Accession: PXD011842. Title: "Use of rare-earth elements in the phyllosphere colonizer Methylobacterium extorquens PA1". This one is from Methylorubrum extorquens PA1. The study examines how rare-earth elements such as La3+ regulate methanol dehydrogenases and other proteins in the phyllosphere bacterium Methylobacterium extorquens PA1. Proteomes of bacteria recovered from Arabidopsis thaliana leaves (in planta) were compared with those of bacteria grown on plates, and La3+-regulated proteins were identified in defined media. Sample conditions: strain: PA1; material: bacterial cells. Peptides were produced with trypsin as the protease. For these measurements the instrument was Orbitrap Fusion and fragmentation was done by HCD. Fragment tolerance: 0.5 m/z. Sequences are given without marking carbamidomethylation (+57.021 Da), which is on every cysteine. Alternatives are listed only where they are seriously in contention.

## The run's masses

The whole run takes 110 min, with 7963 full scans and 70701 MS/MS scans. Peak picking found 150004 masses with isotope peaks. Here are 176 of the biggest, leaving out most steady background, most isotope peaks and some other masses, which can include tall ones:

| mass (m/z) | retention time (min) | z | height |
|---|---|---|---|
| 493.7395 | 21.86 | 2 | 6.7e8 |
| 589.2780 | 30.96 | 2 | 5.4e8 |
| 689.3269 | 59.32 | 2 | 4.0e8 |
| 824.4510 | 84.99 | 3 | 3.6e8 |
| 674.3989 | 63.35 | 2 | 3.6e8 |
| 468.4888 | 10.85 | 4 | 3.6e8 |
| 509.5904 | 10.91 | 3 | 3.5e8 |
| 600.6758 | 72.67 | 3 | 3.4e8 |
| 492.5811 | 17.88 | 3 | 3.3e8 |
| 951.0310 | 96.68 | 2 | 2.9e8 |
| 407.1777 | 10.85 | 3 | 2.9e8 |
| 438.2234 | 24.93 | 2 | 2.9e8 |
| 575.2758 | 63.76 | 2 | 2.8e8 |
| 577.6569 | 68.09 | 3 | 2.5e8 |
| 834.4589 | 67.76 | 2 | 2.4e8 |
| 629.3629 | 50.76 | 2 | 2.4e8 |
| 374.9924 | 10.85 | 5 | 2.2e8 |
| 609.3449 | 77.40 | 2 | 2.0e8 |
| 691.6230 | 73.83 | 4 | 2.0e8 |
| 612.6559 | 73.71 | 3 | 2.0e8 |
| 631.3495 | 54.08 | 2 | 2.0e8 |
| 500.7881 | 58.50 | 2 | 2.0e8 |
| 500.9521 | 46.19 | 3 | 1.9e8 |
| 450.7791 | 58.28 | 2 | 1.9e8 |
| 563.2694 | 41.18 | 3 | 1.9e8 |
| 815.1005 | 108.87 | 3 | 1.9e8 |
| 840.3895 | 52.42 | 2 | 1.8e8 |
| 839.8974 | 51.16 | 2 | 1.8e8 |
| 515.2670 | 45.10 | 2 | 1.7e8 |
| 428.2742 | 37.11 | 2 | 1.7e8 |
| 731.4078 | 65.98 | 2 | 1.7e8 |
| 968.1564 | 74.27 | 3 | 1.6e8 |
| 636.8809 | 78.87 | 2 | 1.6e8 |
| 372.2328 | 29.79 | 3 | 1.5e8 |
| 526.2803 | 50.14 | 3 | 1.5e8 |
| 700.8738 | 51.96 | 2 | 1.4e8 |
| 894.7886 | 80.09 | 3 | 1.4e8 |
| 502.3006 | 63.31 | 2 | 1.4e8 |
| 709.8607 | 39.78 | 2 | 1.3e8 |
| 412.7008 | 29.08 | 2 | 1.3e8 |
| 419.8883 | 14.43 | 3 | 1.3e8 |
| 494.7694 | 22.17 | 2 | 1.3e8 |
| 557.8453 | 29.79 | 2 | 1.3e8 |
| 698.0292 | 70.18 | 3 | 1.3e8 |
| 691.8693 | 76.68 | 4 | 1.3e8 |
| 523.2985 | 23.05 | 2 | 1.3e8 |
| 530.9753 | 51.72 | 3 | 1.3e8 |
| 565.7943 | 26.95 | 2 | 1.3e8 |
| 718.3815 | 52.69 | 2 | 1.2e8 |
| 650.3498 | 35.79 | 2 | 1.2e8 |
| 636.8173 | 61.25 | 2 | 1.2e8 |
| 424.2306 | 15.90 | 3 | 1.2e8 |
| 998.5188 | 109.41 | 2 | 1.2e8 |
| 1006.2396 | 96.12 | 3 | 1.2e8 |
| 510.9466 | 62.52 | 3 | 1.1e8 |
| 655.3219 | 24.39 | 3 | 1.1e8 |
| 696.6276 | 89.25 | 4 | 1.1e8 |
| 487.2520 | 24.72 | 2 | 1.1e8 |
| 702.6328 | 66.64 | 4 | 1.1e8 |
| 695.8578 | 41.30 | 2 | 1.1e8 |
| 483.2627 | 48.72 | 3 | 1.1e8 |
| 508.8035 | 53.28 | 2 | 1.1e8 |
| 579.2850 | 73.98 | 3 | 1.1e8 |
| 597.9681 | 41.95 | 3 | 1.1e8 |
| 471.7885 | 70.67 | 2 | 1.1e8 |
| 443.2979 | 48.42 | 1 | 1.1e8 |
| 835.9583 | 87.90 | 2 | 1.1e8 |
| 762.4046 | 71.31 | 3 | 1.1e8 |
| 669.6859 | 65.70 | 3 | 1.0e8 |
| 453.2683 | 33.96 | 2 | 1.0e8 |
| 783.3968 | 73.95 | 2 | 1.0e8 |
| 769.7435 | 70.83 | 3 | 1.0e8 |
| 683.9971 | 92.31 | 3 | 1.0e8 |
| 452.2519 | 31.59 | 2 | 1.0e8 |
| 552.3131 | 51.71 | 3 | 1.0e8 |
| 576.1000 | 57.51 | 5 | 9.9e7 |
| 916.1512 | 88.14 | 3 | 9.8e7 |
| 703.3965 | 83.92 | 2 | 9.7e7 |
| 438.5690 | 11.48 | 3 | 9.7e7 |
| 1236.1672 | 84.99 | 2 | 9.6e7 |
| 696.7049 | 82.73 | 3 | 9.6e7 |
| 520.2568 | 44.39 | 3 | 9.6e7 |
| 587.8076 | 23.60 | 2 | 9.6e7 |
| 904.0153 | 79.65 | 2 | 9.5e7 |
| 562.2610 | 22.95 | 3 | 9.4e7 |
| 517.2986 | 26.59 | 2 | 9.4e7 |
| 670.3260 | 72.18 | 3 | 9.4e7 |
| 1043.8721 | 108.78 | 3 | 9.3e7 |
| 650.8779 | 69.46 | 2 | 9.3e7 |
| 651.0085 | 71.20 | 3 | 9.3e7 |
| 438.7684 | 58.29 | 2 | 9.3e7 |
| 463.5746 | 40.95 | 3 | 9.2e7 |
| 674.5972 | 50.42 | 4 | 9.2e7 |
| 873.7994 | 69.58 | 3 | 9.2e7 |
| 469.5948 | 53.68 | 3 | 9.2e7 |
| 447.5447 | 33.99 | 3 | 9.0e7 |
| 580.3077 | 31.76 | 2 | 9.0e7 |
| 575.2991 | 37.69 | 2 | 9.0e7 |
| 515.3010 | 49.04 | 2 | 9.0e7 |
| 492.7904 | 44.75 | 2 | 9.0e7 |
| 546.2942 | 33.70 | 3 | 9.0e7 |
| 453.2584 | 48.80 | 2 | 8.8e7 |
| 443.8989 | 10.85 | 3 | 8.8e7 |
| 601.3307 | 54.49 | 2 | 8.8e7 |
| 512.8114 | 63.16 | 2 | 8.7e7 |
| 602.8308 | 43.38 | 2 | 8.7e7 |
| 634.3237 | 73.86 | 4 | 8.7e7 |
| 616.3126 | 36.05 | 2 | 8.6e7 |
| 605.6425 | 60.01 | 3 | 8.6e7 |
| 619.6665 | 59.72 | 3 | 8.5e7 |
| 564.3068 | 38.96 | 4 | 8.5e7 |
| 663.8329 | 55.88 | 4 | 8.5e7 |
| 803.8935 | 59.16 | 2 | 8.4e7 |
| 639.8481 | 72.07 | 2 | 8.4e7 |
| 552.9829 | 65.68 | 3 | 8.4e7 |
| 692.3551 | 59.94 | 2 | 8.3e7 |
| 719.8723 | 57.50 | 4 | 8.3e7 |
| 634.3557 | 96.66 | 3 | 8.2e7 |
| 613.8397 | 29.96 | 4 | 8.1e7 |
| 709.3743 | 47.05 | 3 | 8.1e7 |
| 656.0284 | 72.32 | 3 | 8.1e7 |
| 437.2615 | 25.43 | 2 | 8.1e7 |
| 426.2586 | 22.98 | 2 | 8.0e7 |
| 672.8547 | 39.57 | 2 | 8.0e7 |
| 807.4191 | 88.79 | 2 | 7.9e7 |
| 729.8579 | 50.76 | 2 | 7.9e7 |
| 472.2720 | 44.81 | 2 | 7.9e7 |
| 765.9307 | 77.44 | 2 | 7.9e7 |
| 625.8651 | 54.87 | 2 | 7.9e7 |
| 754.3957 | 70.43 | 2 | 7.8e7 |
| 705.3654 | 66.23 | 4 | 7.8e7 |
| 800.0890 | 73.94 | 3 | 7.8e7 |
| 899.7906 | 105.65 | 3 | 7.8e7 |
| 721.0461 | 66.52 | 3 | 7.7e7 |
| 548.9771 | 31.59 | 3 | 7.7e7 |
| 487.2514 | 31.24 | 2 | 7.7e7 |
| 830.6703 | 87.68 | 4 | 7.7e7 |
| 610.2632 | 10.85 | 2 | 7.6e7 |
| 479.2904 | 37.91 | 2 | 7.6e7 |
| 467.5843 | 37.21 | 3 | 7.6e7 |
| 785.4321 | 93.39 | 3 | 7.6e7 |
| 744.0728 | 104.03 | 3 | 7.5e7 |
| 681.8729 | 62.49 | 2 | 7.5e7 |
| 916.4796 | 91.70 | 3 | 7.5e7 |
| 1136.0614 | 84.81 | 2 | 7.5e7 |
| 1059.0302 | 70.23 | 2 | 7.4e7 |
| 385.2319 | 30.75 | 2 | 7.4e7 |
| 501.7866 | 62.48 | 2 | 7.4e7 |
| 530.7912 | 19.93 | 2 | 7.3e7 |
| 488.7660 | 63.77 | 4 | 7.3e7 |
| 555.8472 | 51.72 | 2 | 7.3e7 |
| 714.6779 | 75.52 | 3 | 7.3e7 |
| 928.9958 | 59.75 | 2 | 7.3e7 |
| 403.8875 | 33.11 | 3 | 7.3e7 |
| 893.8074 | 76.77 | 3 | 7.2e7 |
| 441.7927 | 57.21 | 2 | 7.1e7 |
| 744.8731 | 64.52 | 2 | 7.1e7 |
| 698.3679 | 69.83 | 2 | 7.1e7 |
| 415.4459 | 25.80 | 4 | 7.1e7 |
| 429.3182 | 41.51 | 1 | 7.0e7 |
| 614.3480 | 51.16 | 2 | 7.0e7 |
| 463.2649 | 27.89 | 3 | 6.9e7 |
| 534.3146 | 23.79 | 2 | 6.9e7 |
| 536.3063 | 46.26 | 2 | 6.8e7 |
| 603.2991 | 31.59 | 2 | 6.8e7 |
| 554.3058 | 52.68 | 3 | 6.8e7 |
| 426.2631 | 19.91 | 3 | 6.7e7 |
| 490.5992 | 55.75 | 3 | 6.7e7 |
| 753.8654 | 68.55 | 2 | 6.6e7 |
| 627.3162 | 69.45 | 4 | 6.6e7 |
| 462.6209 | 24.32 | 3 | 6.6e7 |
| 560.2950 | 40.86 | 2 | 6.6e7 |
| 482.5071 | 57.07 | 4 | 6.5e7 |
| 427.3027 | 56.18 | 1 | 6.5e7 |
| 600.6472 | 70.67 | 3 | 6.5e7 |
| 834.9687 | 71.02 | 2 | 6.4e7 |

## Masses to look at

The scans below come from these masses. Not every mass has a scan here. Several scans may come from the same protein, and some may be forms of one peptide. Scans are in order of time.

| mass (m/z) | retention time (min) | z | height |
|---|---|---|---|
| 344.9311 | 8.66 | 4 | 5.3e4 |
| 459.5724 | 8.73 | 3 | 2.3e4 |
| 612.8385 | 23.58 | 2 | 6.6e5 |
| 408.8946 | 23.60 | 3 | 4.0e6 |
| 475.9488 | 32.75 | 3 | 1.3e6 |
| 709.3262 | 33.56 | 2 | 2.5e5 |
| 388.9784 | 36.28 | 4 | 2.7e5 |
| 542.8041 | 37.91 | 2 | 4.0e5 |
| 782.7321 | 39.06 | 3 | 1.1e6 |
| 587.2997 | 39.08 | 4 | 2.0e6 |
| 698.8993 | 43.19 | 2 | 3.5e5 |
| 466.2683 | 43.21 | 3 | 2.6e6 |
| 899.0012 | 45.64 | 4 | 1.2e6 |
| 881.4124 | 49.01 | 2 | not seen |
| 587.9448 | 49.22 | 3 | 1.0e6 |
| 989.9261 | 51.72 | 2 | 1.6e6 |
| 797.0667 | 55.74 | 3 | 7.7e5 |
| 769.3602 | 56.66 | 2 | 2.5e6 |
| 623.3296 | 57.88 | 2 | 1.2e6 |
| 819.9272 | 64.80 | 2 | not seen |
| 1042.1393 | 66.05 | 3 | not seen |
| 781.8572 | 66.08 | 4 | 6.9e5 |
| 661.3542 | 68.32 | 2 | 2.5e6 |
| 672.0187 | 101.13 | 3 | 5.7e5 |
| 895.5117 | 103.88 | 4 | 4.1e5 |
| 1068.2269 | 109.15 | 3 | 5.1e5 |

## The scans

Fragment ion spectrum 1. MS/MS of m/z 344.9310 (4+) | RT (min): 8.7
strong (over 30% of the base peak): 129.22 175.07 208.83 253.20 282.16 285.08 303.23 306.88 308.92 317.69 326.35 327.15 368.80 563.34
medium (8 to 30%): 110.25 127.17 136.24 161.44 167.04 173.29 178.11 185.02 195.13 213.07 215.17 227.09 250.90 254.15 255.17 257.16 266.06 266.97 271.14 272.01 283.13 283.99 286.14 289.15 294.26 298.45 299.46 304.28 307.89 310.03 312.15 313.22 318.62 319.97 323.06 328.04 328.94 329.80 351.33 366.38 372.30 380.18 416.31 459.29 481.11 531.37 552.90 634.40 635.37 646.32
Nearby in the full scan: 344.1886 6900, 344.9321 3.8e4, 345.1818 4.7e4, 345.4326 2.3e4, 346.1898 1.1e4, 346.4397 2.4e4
Putative peptide: GHRPDAPDDLKR
Chance of being right: 0.99
From: DNA polymerase I (polA, B7KNU4, Methylorubrum extorquens)
Fragment annotation: 208.83 y3(2+) | 303.23 y2 | 175.07 y1 | 282.16 b5(2+) | 563.34 b5 | 317.69 b6(2+) | 110.25 imm. H | 634.40 b6 | 195.13 b2 | 372.30 y6(2+) | 416.31 y3 | 351.33 b3 | 646.32 y5 | 635.37 b6 13C | 531.37 y4 | 366.38 b7(2+)

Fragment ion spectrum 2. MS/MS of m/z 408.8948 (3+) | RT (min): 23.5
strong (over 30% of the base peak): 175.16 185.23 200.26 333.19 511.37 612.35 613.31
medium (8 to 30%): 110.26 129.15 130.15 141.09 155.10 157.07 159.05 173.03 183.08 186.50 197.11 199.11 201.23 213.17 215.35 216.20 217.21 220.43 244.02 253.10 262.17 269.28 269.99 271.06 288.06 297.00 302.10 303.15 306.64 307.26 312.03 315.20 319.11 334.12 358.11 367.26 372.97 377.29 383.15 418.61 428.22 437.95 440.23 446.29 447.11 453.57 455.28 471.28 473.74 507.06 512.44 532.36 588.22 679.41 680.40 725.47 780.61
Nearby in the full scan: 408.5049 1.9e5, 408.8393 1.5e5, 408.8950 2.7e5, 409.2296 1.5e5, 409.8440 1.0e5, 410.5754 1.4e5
Putative peptide: VIASEITAGHAR
Chance of being right: 0.99
From: Chromosome partitioning protein ParB (BK022_08090, A0A1S1P728, Methylorubrum extorquens)
Fragment annotation: 612.35 y6 | 185.23 a2 | 511.37 y5 | 613.31 y6 13C | 175.16 y1 | 725.47 y7 | 440.23 y4 | 213.17 b2 | 383.15 y3 | 512.44 y5 13C | 471.28 y9(2+) | 507.06 y10(2+)

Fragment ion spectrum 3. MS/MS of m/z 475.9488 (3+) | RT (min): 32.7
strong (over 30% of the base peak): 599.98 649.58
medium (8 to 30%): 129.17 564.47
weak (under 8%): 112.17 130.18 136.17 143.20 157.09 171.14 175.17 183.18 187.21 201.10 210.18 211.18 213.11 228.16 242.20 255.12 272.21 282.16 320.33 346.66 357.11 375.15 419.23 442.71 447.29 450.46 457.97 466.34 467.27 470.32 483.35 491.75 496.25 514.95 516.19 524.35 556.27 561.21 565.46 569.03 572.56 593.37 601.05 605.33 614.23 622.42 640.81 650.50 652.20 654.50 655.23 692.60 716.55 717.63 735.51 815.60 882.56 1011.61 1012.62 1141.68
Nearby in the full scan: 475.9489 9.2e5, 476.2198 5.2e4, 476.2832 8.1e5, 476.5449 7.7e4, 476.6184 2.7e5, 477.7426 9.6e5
Putative peptide: KVAVEFLRPNPR
Chance of being right: 0.99
From: Chromosome partitioning protein ParB (BK022_08090, A0A1S1P728, Methylorubrum extorquens)
Fragment annotation: 599.98 y10(2+) | 649.58 y11(2+) | 564.47 y9(2+) | 483.35 y4 | 450.46 y7(2+) | 514.95 y8(2+) | 228.16 b2 | 211.18 b2-NH3 | 735.51 y6-NH3 | 1011.61 y8-NH3 | 272.21 y2 | 255.12 y2-NH3 | 175.17 y1 | 622.42 y5-NH3 | 1012.62 y8-NH3 13C

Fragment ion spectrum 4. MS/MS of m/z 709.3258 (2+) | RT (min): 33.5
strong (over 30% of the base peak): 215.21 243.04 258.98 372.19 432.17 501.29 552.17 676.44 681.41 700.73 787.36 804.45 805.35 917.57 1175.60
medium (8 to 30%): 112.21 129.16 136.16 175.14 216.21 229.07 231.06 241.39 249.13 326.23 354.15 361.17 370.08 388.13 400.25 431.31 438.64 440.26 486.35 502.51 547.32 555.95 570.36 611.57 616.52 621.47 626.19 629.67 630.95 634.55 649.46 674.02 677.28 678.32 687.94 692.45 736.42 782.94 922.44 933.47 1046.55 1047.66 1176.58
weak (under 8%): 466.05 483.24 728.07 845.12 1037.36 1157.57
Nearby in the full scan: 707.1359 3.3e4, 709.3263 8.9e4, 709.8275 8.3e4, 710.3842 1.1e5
Putative peptide: LEEEIQEDAGER
Chance of being right: 0.99
From: DNA polymerase I (polA, B7KNU4, Methylorubrum extorquens)
Fragment annotation: 804.45 y7 | 215.21 a2 | 243.04 b2 | 700.73 prec-H2O(2+) | 501.29 b4 | 676.44 y6 | 372.19 b3 | 917.57 y8 | 432.17 y4 | 1175.60 y10 | 805.35 y7 13C | 1046.55 y9 | 547.32 y5 | 677.28 y6 13C | 361.17 y3 | 1176.58 y10 13C | 175.14 y1 | 1047.66 y9 13C | 354.15 b3-H2O | 483.24 b4-H2O | 1157.57 y10-H2O

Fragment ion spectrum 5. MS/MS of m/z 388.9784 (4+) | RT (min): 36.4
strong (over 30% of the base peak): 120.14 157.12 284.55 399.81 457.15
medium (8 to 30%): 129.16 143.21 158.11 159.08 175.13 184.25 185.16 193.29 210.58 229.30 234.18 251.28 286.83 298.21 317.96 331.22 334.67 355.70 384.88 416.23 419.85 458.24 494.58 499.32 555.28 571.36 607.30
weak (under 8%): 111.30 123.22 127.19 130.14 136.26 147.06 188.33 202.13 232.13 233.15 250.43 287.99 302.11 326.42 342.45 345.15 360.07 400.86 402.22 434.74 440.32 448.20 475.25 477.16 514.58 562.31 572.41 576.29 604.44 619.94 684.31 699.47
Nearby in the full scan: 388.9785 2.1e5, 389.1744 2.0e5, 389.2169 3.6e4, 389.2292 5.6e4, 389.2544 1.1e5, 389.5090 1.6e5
Putative peptide: ALLSVRDPEAVARR
Chance of being right: 0.99
From: Chromosome partitioning protein ParB (BK022_08090, A0A1S1P728, Methylorubrum extorquens)
Fragment annotation: 457.15 y8(2+) or y12(3+) | 399.81 y7(2+) | 157.12 a2 or y1-H2O | 175.13 y1 | 286.83 y5(2+) | 331.22 y2 | 185.16 b2 | 555.28 y5-NH3 | 251.28 y4(2+) | 298.21 b3 | 402.22 y3

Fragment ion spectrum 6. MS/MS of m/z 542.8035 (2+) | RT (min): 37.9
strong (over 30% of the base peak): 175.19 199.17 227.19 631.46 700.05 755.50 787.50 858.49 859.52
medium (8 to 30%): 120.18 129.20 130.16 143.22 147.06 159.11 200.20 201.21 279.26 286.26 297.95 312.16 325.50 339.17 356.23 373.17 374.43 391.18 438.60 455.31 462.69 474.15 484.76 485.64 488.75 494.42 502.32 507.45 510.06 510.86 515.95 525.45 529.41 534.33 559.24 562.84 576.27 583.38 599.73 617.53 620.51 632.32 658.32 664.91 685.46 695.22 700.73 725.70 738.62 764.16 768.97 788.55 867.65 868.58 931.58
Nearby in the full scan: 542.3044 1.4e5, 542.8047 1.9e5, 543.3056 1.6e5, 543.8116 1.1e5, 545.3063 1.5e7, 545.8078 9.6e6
Putative peptide: LIAGVEEPTR
Chance of being right: 0.99
From: ABC transporter ATP-binding protein (BK022_25215, A0A1S1P3X9, Methylorubrum extorquens)
Fragment annotation: 199.17 a2 | 858.49 y8 | 787.50 y7 | 227.19 b2 | 175.19 y1 | 859.52 y8 13C | 631.46 y5 | 788.55 y7 13C | 373.17 y3 | 502.32 y4 | 632.32 y5 13C | 356.23 y3-NH3 | 583.38 b6

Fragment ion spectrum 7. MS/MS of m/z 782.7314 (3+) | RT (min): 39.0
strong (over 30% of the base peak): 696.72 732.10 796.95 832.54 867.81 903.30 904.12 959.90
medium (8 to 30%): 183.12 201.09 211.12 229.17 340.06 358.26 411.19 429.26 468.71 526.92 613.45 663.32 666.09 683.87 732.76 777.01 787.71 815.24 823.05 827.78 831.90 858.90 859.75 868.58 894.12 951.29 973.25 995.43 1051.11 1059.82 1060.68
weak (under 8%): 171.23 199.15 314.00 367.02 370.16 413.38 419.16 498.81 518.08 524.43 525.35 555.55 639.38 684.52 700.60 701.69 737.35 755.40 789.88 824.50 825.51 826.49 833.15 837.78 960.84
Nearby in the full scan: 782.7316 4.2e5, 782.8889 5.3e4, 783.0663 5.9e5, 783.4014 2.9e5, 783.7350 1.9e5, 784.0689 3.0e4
Putative peptide: EVEALAAAEAPQDDTPRPGRPR
Chance of being right: 0.99
From: Chromosome partitioning protein ParB (BK022_08090, A0A1S1P728, Methylorubrum extorquens)
Fragment annotation: 903.30 y17(2+) | 867.81 y16(2+) | 959.90 b19(2+) or y18(2+) | 732.10 y13(2+) | 696.72 y12(2+) or b14-H2O(2+) | 1059.82 y20(2+) | 831.90 y15(2+) | 526.92 b11(2+) | 468.71 y8(2+) | 201.09 a2 | 777.01 prec-H2O(3+) | 429.26 b4 | 411.19 b4-H2O or y3-NH3 | 995.43 y19(2+) | 894.12 y17-H2O(2+) | 340.06 b3-H2O | 613.45 b6 | 211.12 b2-H2O | 358.26 b3 | 229.17 b2 | 823.05 y15-H2O(2+) | 684.52 b7 | 755.40 b8 | 737.35 b8-H2O

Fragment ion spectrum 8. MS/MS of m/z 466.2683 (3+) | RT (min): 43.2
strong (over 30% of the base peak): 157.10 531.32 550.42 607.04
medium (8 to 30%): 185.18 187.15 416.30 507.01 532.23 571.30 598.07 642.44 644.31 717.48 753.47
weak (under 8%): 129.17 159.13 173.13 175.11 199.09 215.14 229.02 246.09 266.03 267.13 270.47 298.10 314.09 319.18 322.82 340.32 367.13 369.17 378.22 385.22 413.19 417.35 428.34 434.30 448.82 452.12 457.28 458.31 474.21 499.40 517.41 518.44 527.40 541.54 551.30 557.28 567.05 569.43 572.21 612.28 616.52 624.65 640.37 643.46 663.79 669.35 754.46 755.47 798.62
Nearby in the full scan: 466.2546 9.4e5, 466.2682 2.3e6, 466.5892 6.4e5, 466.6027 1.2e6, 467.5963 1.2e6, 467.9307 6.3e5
Compared with scan 5, this peptide measures about 156.10 Da lighter. The peaks in common include that scan's b2 and y1. Moved by the same mass: that scan's y3 to 246.09 (y2 here).
Putative peptide: ALLSVRDPEAVAR
Chance of being right: 0.99
From: Chromosome partitioning protein ParB (BK022_08090, A0A1S1P728, Methylorubrum extorquens)
Fragment annotation: 607.04 y11(2+) | 550.42 y10(2+) | 157.10 y1-H2O or a2 | 642.44 y6 | 507.01 y9(2+) | 598.07 y11-H2O(2+) | 185.18 b2 | 416.30 y4 | 175.11 y1 | 640.37 b6 | 385.22 b4 | 457.28 y8(2+) | 643.46 y6 13C | 246.09 y2 | 378.22 b7(2+) | 417.35 y4 13C

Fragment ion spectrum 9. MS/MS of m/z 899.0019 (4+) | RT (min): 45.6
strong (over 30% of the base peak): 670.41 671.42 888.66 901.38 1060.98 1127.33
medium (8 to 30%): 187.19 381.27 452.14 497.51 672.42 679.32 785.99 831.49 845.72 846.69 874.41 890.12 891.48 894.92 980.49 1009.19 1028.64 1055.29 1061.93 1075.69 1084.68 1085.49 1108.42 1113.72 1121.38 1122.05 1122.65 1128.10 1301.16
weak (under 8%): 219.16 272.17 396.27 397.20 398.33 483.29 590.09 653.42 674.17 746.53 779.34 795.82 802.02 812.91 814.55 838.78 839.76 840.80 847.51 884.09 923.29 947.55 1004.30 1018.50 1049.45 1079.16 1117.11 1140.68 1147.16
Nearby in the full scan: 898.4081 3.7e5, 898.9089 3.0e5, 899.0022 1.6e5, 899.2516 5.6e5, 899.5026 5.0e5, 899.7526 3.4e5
Putative peptide: unassigned

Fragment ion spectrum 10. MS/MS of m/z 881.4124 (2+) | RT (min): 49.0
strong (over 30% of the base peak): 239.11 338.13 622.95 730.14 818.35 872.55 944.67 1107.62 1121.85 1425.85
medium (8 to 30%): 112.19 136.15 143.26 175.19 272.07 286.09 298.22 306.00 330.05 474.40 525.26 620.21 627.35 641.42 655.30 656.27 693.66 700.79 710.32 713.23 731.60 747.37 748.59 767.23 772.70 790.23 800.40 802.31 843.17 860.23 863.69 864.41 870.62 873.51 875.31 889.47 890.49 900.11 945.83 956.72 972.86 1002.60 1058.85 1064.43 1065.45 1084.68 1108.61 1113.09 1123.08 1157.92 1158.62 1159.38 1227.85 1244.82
Putative peptide: TTEADHYAAAQELWR
Chance of being right: 0.99
From: Methionine--tRNA ligase (metG, A0A2N9AL13, Methylorubrum extorquens)
Fragment annotation: 818.35 b7 | 872.55 prec-H2O(2+) | 944.67 y8 | 1107.62 y9 | 622.95 y10(2+) | 802.31 y6 | 1244.82 y10 | 474.40 y3 | 175.19 y1 or a2 | 136.15 imm. Y | 889.47 b8 | 655.30 b6 | 731.60 y5 | 627.35 a6 | 1108.61 y9 13C | 945.83 y8 13C | 800.40 b7-H2O

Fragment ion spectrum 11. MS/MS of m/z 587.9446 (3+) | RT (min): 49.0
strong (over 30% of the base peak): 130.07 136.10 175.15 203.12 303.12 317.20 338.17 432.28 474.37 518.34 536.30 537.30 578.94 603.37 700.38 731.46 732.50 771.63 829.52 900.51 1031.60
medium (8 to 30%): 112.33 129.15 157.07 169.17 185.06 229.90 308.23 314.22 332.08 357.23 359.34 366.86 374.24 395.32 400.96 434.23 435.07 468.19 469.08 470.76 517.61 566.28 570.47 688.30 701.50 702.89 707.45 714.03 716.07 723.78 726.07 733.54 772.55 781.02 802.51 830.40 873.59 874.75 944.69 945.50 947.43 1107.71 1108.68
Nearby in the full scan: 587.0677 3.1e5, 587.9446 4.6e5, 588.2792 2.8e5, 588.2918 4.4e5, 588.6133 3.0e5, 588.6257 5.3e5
Same neutral mass as scan 10, in a different charge state and at about the same time. The peaks in common include scan 10's y3, y5, y6, y8 and y9.
Putative peptide: TTEADHYAAAQELWR
Chance of being right: 0.99
From: Methionine--tRNA ligase (metG, A0A2N9AL13, Methylorubrum extorquens)
Fragment annotation: 136.10 imm. Y | 175.15 y1 | 1031.60 b10 | 203.12 b2 | 731.46 y5 | 518.34 b5 | 603.37 y4 | 474.37 y3 | 332.08 b3 | 716.07 y12(2+) | 944.69 y8 | 802.51 y6 | 873.59 y7 | 400.96 b7-H2O(2+) | 1107.71 y9 | 314.22 b3-H2O | 945.50 y8 13C

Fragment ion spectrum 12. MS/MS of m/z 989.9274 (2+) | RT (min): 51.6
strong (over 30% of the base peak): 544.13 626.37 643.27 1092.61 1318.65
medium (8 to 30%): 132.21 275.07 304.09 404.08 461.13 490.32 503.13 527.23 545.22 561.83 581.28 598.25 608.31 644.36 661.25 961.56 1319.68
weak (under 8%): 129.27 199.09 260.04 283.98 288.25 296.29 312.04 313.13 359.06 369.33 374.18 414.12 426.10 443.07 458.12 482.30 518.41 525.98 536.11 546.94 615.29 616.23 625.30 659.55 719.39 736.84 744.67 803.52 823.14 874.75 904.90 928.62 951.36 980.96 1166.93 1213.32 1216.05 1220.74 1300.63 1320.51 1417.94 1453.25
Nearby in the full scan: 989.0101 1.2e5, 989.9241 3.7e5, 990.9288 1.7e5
Putative peptide: NCEGTVPEPGAFTEADER
Chance of being right: 0.90
From: Methionine--tRNA ligase (metG, A0A2N9AL13, Methylorubrum extorquens)
Fragment annotation: 1318.65 y12 | 544.13 b5-H2O | 1092.61 y10 | 643.27 b6-H2O | 1319.68 y12 13C | 275.07 b2 | 404.08 b3 | 304.09 y2 | 461.13 b4 | 661.25 b6 | 490.32 y4 | 443.07 b4-H2O | 1300.63 y12-H2O | 546.94 y10(2+) | 980.96 prec-H2O(2+)

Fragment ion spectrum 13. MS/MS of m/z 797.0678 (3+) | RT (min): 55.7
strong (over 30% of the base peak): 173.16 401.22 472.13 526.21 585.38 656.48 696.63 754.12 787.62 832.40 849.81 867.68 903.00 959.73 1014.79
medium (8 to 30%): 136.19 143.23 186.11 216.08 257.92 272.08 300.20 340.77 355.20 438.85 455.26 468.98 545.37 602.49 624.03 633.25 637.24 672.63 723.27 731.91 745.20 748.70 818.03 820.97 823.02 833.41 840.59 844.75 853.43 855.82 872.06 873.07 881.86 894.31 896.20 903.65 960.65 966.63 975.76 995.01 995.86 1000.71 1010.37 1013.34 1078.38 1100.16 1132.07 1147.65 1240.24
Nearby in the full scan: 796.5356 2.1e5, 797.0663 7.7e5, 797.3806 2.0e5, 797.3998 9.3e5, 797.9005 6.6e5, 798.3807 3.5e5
Against scan 7, this peptide measures about 43.01 Da heavier. The peaks in common include scan 7's y8(2+), y13(2+), y15(2+), y16(2+), y17(2+) and y19(2+). Moved by the same mass: scan 7's b3 to 401.22, b4 to 472.13, b6 to 656.48.
Putative peptide: (+43.01)-EVEALAAAEAPQDDTPRPGRPR
Chance of being right: 0.90
From: Chromosome partitioning protein ParB (BK022_08090, A0A1S1P728, Methylorubrum extorquens)
Fragment annotation: 832.40 y15(2+) | 903.00 y17(2+) | 867.68 y16(2+) | 472.13 b4 | 656.48 b6 | 401.22 b3 | 787.62 y14-H2O(2+) | 959.73 y18(2+) | 173.16 b1 | 585.38 b5 | 696.63 y12(2+) | 468.98 y8(2+) | 731.91 y13(2+) | 272.08 b2 or y2 | 995.01 y19(2+) | 602.49 y17(3+)

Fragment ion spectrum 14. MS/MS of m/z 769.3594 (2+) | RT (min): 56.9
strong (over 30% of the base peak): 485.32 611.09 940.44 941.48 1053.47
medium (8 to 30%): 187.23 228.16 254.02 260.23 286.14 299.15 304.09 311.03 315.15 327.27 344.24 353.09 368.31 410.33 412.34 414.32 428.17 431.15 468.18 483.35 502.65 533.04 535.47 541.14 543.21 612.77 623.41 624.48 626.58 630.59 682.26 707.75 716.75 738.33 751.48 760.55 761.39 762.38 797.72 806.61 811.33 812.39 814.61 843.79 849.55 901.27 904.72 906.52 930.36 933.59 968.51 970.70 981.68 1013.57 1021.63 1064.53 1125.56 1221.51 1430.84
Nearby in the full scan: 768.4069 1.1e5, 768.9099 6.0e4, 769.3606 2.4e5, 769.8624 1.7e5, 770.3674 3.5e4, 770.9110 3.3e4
Putative peptide: ADLNAIEEASGYER
Chance of being right: 0.99
From: Chromosome partitioning protein ParB (BK022_08090, A0A1S1P728, Methylorubrum extorquens)
Fragment annotation: 940.44 y8 | 485.32 b5 | 611.09 y5 | 941.48 y8 13C | 1053.47 y9 | 682.26 y6 | 414.32 b4 | 1221.51 y11-NH3 | 468.18 b5-NH3 | 187.23 b2 | 760.55 prec-H2O(2+) | 811.33 y7 | 286.14 y2-H2O | 304.09 y2

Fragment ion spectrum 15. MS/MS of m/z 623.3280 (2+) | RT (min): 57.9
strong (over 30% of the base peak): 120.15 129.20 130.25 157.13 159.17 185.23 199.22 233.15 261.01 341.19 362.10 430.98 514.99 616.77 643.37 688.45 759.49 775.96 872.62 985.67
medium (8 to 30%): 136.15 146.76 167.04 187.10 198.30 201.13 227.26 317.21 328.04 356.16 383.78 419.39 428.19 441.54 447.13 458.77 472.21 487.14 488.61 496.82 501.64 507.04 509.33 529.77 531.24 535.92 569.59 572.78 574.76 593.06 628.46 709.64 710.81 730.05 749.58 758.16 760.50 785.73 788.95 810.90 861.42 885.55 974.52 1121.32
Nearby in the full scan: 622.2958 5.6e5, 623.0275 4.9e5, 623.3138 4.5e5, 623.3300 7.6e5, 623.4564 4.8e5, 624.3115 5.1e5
Putative peptide: EMLLANIDQAK
Chance of being right: 0.99
From: DNA polymerase I (polA, B7KNU4, Methylorubrum extorquens)
Fragment annotation: 759.49 y7 | 233.15 a2 | 688.45 y6 | 129.20 y1-H2O | 872.62 y8 | 985.67 y9 | 760.50 y7 13C | 356.16 b3-H2O

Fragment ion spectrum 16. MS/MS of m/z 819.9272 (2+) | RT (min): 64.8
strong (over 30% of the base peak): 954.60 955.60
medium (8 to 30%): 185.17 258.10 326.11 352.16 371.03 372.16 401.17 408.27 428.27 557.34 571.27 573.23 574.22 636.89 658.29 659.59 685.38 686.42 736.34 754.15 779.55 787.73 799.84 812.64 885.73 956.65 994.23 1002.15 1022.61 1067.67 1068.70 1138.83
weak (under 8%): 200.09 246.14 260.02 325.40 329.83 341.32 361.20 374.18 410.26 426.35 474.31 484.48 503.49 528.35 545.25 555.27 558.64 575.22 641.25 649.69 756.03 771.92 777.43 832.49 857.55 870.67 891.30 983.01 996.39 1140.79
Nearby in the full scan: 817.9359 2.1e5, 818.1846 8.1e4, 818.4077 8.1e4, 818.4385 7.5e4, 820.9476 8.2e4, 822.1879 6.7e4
Putative peptide: not identified

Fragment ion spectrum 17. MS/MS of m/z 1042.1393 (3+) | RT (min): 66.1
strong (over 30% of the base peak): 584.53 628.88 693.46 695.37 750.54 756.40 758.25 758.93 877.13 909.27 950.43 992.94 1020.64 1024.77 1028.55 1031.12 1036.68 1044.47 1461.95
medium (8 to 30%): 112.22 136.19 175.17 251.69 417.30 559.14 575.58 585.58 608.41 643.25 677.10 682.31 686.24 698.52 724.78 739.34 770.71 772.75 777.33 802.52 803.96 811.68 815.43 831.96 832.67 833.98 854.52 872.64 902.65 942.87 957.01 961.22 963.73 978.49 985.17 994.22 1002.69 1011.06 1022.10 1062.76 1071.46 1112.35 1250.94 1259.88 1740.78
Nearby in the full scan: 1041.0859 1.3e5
Putative peptide: YAGWYSVRDEAYYDEAETALGPDGNRR
Chance of being right: 0.90
From: Methionine--tRNA ligase (metG, A0A2N9AL13, Methylorubrum extorquens)
Fragment annotation: 693.46 y13(2+) | 750.54 y14(2+) | 628.88 y12(2+) | 803.96 b13-H2O(2+) | 175.17 y1 | 136.19 imm. Y | 251.69 y4(2+) | 832.67 y15(2+) | 1071.46 y19(2+)

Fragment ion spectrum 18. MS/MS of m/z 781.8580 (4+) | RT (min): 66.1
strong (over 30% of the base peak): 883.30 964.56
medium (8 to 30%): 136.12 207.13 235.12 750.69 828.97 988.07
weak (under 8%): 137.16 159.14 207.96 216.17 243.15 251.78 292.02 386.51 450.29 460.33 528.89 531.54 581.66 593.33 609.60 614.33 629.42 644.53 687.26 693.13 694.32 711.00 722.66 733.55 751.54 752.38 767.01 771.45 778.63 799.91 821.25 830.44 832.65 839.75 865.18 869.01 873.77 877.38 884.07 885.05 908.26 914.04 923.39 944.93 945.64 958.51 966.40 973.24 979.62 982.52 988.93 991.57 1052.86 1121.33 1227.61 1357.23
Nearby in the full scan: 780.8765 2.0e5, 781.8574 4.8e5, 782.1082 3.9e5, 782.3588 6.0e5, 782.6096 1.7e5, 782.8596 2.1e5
The same neutral mass as scan 17, at another charge and at about the same time. Shared peaks include scan 17's y4(2+), y14(2+) and y15(2+).
Putative peptide: YAGWYSVRDEAYYDEAETALGPDGNRR
Chance of being right: 0.99
From: Methionine--tRNA ligase (metG, A0A2N9AL13, Methylorubrum extorquens)
Fragment annotation: 964.56 y25(3+) | 883.30 y23(3+) | 136.12 imm. Y | 988.07 y26(3+) | 207.13 a2 | 750.69 y14(2+) | 828.97 y22(3+) | 235.12 b2 | 832.65 y15(2+) | 799.91 y21(3+) | 914.04 y16(2+) | 251.78 y4(2+) | 528.89 y10(2+) | 450.29 a4 | 159.14 imm. W

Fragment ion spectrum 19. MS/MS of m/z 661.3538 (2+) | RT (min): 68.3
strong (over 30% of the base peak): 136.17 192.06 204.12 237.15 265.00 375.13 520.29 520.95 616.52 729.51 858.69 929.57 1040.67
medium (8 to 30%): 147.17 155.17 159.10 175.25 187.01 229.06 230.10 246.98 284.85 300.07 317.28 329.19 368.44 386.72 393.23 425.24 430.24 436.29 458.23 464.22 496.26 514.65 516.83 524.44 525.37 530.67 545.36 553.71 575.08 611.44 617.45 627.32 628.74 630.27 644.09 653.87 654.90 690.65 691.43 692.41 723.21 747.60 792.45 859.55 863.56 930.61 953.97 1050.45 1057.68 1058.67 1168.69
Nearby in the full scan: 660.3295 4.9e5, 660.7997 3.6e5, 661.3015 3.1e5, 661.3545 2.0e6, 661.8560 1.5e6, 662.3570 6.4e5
Putative peptide: YTQAELADLLGK
Chance of being right: 0.99
From: Chromosome partitioning protein ParB (BK022_08090, A0A1S1P728, Methylorubrum extorquens)
Fragment annotation: 929.57 y9 | 237.15 a2 | 616.52 y6 | 375.13 b3-H2O | 729.51 y7 | 204.12 y2 | 265.00 b2 | 858.69 y8 | 430.24 y4 | 545.36 y5 | 1057.68 y10 | 393.23 b3 | 859.55 y8 13C | 464.22 b4 | 930.61 y9 13C | 317.28 y3 | 617.45 y6 13C | 1058.67 y10 13C | 147.17 y1 | 436.29 a4

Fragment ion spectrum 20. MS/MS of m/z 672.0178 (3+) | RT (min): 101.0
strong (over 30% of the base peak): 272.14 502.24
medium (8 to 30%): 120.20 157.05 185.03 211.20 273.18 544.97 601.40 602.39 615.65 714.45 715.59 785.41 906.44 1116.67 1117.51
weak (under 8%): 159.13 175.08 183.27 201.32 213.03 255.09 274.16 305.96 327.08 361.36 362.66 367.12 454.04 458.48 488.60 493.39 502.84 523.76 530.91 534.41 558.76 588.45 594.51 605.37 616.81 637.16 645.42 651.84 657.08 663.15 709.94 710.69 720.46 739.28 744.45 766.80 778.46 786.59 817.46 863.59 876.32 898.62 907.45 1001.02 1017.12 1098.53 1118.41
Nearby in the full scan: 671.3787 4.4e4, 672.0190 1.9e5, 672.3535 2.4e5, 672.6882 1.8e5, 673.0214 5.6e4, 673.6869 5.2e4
Putative peptide: unassigned

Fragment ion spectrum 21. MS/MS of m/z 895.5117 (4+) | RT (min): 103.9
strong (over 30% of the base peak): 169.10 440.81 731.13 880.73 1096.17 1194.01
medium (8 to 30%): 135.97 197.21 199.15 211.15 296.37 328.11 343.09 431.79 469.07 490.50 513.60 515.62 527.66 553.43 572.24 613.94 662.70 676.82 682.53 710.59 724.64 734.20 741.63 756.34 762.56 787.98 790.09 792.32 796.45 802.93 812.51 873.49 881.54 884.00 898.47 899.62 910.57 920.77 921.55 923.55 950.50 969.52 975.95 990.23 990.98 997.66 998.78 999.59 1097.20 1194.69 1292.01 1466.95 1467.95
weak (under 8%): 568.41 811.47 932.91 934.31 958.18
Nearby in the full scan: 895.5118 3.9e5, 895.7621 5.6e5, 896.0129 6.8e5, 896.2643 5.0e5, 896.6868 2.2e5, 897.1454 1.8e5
Putative peptide: RLVALEESVPVPVPLDELGVPQPDPQKLVGFLK
Chance of being right: 0.90
From: DNA polymerase I (polA, B7KNU4, Methylorubrum extorquens)
Fragment annotation: 731.13 y20(3+) | 1194.01 y22(2+) | 880.73 b8-H2O | 997.66 b9 | 1292.01 y24(2+) | 734.20 y13(2+) | 796.45 y22(3+) | 998.78 b9 13C | 553.43 b5 | 1466.95 y13 | 682.53 b6 | 515.62 y9(2+) | 898.47 b8 | 135.97 b2(2+) | 881.54 b8-H2O 13C | 811.47 b7

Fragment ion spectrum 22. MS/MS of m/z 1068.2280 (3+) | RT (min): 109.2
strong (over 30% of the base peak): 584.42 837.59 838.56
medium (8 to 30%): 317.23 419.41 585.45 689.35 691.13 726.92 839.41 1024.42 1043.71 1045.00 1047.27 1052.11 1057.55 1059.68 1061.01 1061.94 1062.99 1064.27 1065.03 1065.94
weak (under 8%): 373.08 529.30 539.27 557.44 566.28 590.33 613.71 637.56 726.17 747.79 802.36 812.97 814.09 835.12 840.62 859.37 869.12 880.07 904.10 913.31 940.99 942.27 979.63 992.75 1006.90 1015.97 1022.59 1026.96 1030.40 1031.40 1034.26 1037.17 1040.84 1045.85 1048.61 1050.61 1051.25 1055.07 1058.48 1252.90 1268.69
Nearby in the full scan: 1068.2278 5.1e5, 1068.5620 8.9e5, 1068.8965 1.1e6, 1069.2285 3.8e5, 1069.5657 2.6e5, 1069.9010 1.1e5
Putative peptide: WEGLAPEQIGDALALIGDTSDNVPGVPGIGLK
Chance of being right: 0.90
From: DNA polymerase I (polA, B7KNU4, Methylorubrum extorquens)
Fragment annotation: 584.42 y6 | 837.59 y9 | 838.56 y9 13C | 317.23 y3 | 585.45 y6 13C | 691.13 b13(2+) | 419.41 y9(2+) | 1024.42 b9 | 557.44 b5 | 1252.90 y13 | 373.08 b3 | 1050.61 y11 | 539.27 b5-H2O

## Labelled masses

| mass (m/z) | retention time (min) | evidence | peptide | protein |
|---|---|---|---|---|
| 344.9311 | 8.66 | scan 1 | GHRPDAPDDLKR | polA |
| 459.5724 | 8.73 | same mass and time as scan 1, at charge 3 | GHRPDAPDDLKR | polA |
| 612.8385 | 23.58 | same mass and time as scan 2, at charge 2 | VIASEITAGHAR | Chromosome partitioning protein ParB (A0A1S1P728) |
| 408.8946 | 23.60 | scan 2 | VIASEITAGHAR | Chromosome partitioning protein ParB (A0A1S1P728) |
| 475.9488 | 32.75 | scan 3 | KVAVEFLRPNPR | Chromosome partitioning protein ParB (A0A1S1P728) |
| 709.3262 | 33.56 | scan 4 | LEEEIQEDAGER | polA |
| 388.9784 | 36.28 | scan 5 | ALLSVRDPEAVARR | Chromosome partitioning protein ParB (A0A1S1P728) |
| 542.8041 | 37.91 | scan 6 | LIAGVEEPTR | ABC transporter ATP-binding protein (A0A1S1P3X9) |
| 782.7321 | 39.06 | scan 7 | EVEALAAAEAPQDDTPRPGRPR | Chromosome partitioning protein ParB (A0A1S1P728) |
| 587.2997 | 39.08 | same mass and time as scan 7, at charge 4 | EVEALAAAEAPQDDTPRPGRPR | Chromosome partitioning protein ParB (A0A1S1P728) |
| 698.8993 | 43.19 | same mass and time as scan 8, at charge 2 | ALLSVRDPEAVAR | Chromosome partitioning protein ParB (A0A1S1P728) |
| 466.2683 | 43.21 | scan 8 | ALLSVRDPEAVAR | Chromosome partitioning protein ParB (A0A1S1P728) |
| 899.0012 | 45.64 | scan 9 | not assigned | - |
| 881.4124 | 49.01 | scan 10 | TTEADHYAAAQELWR | metG |
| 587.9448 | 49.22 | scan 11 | TTEADHYAAAQELWR | metG |
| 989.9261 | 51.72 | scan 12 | NCEGTVPEPGAFTEADER | metG |
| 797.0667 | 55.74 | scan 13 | (+43.01)-EVEALAAAEAPQDDTPRPGRPR | Chromosome partitioning protein ParB (A0A1S1P728) |
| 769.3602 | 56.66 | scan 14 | ADLNAIEEASGYER | Chromosome partitioning protein ParB (A0A1S1P728) |
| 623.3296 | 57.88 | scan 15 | EMLLANIDQAK | polA |
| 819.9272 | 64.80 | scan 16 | not assigned | - |
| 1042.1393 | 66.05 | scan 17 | YAGWYSVRDEAYYDEAETALGPDGNRR | metG |
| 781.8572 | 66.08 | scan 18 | YAGWYSVRDEAYYDEAETALGPDGNRR | metG |
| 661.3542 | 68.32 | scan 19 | YTQAELADLLGK | Chromosome partitioning protein ParB (A0A1S1P728) |
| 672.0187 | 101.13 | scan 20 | not assigned | - |
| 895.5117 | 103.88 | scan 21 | RLVALEESVPVPVPLDELGVPQPDPQKLVGFLK | polA |
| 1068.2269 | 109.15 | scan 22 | WEGLAPEQIGDALALIGDTSDNVPGVPGIGLK | polA |

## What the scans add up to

- Scans 1, 4, 15, 21 and 22: 5 peptides of DNA polymerase I (polA, B7KNU4, Methylorubrum extorquens). These scans cover residues 99-110, 199-230, 259-269, 273-305 and 680-691 of its 1047 residues.
- Scans 2, 3, 5, 7, 8, 13, 14 and 19: 7 peptides of Chromosome partitioning protein ParB (BK022_08090, A0A1S1P728, Methylorubrum extorquens). These scans cover residues 39-50, 133-146, 153-164, 186-211 and 221-242 of its 298 residues.
- Scans 10, 11, 12, 17 and 18: 3 peptides of Methionine--tRNA ligase (metG, A0A2N9AL13, Methylorubrum extorquens). These scans cover residues 101-115, 128-154 and 376-393 of its 522 residues.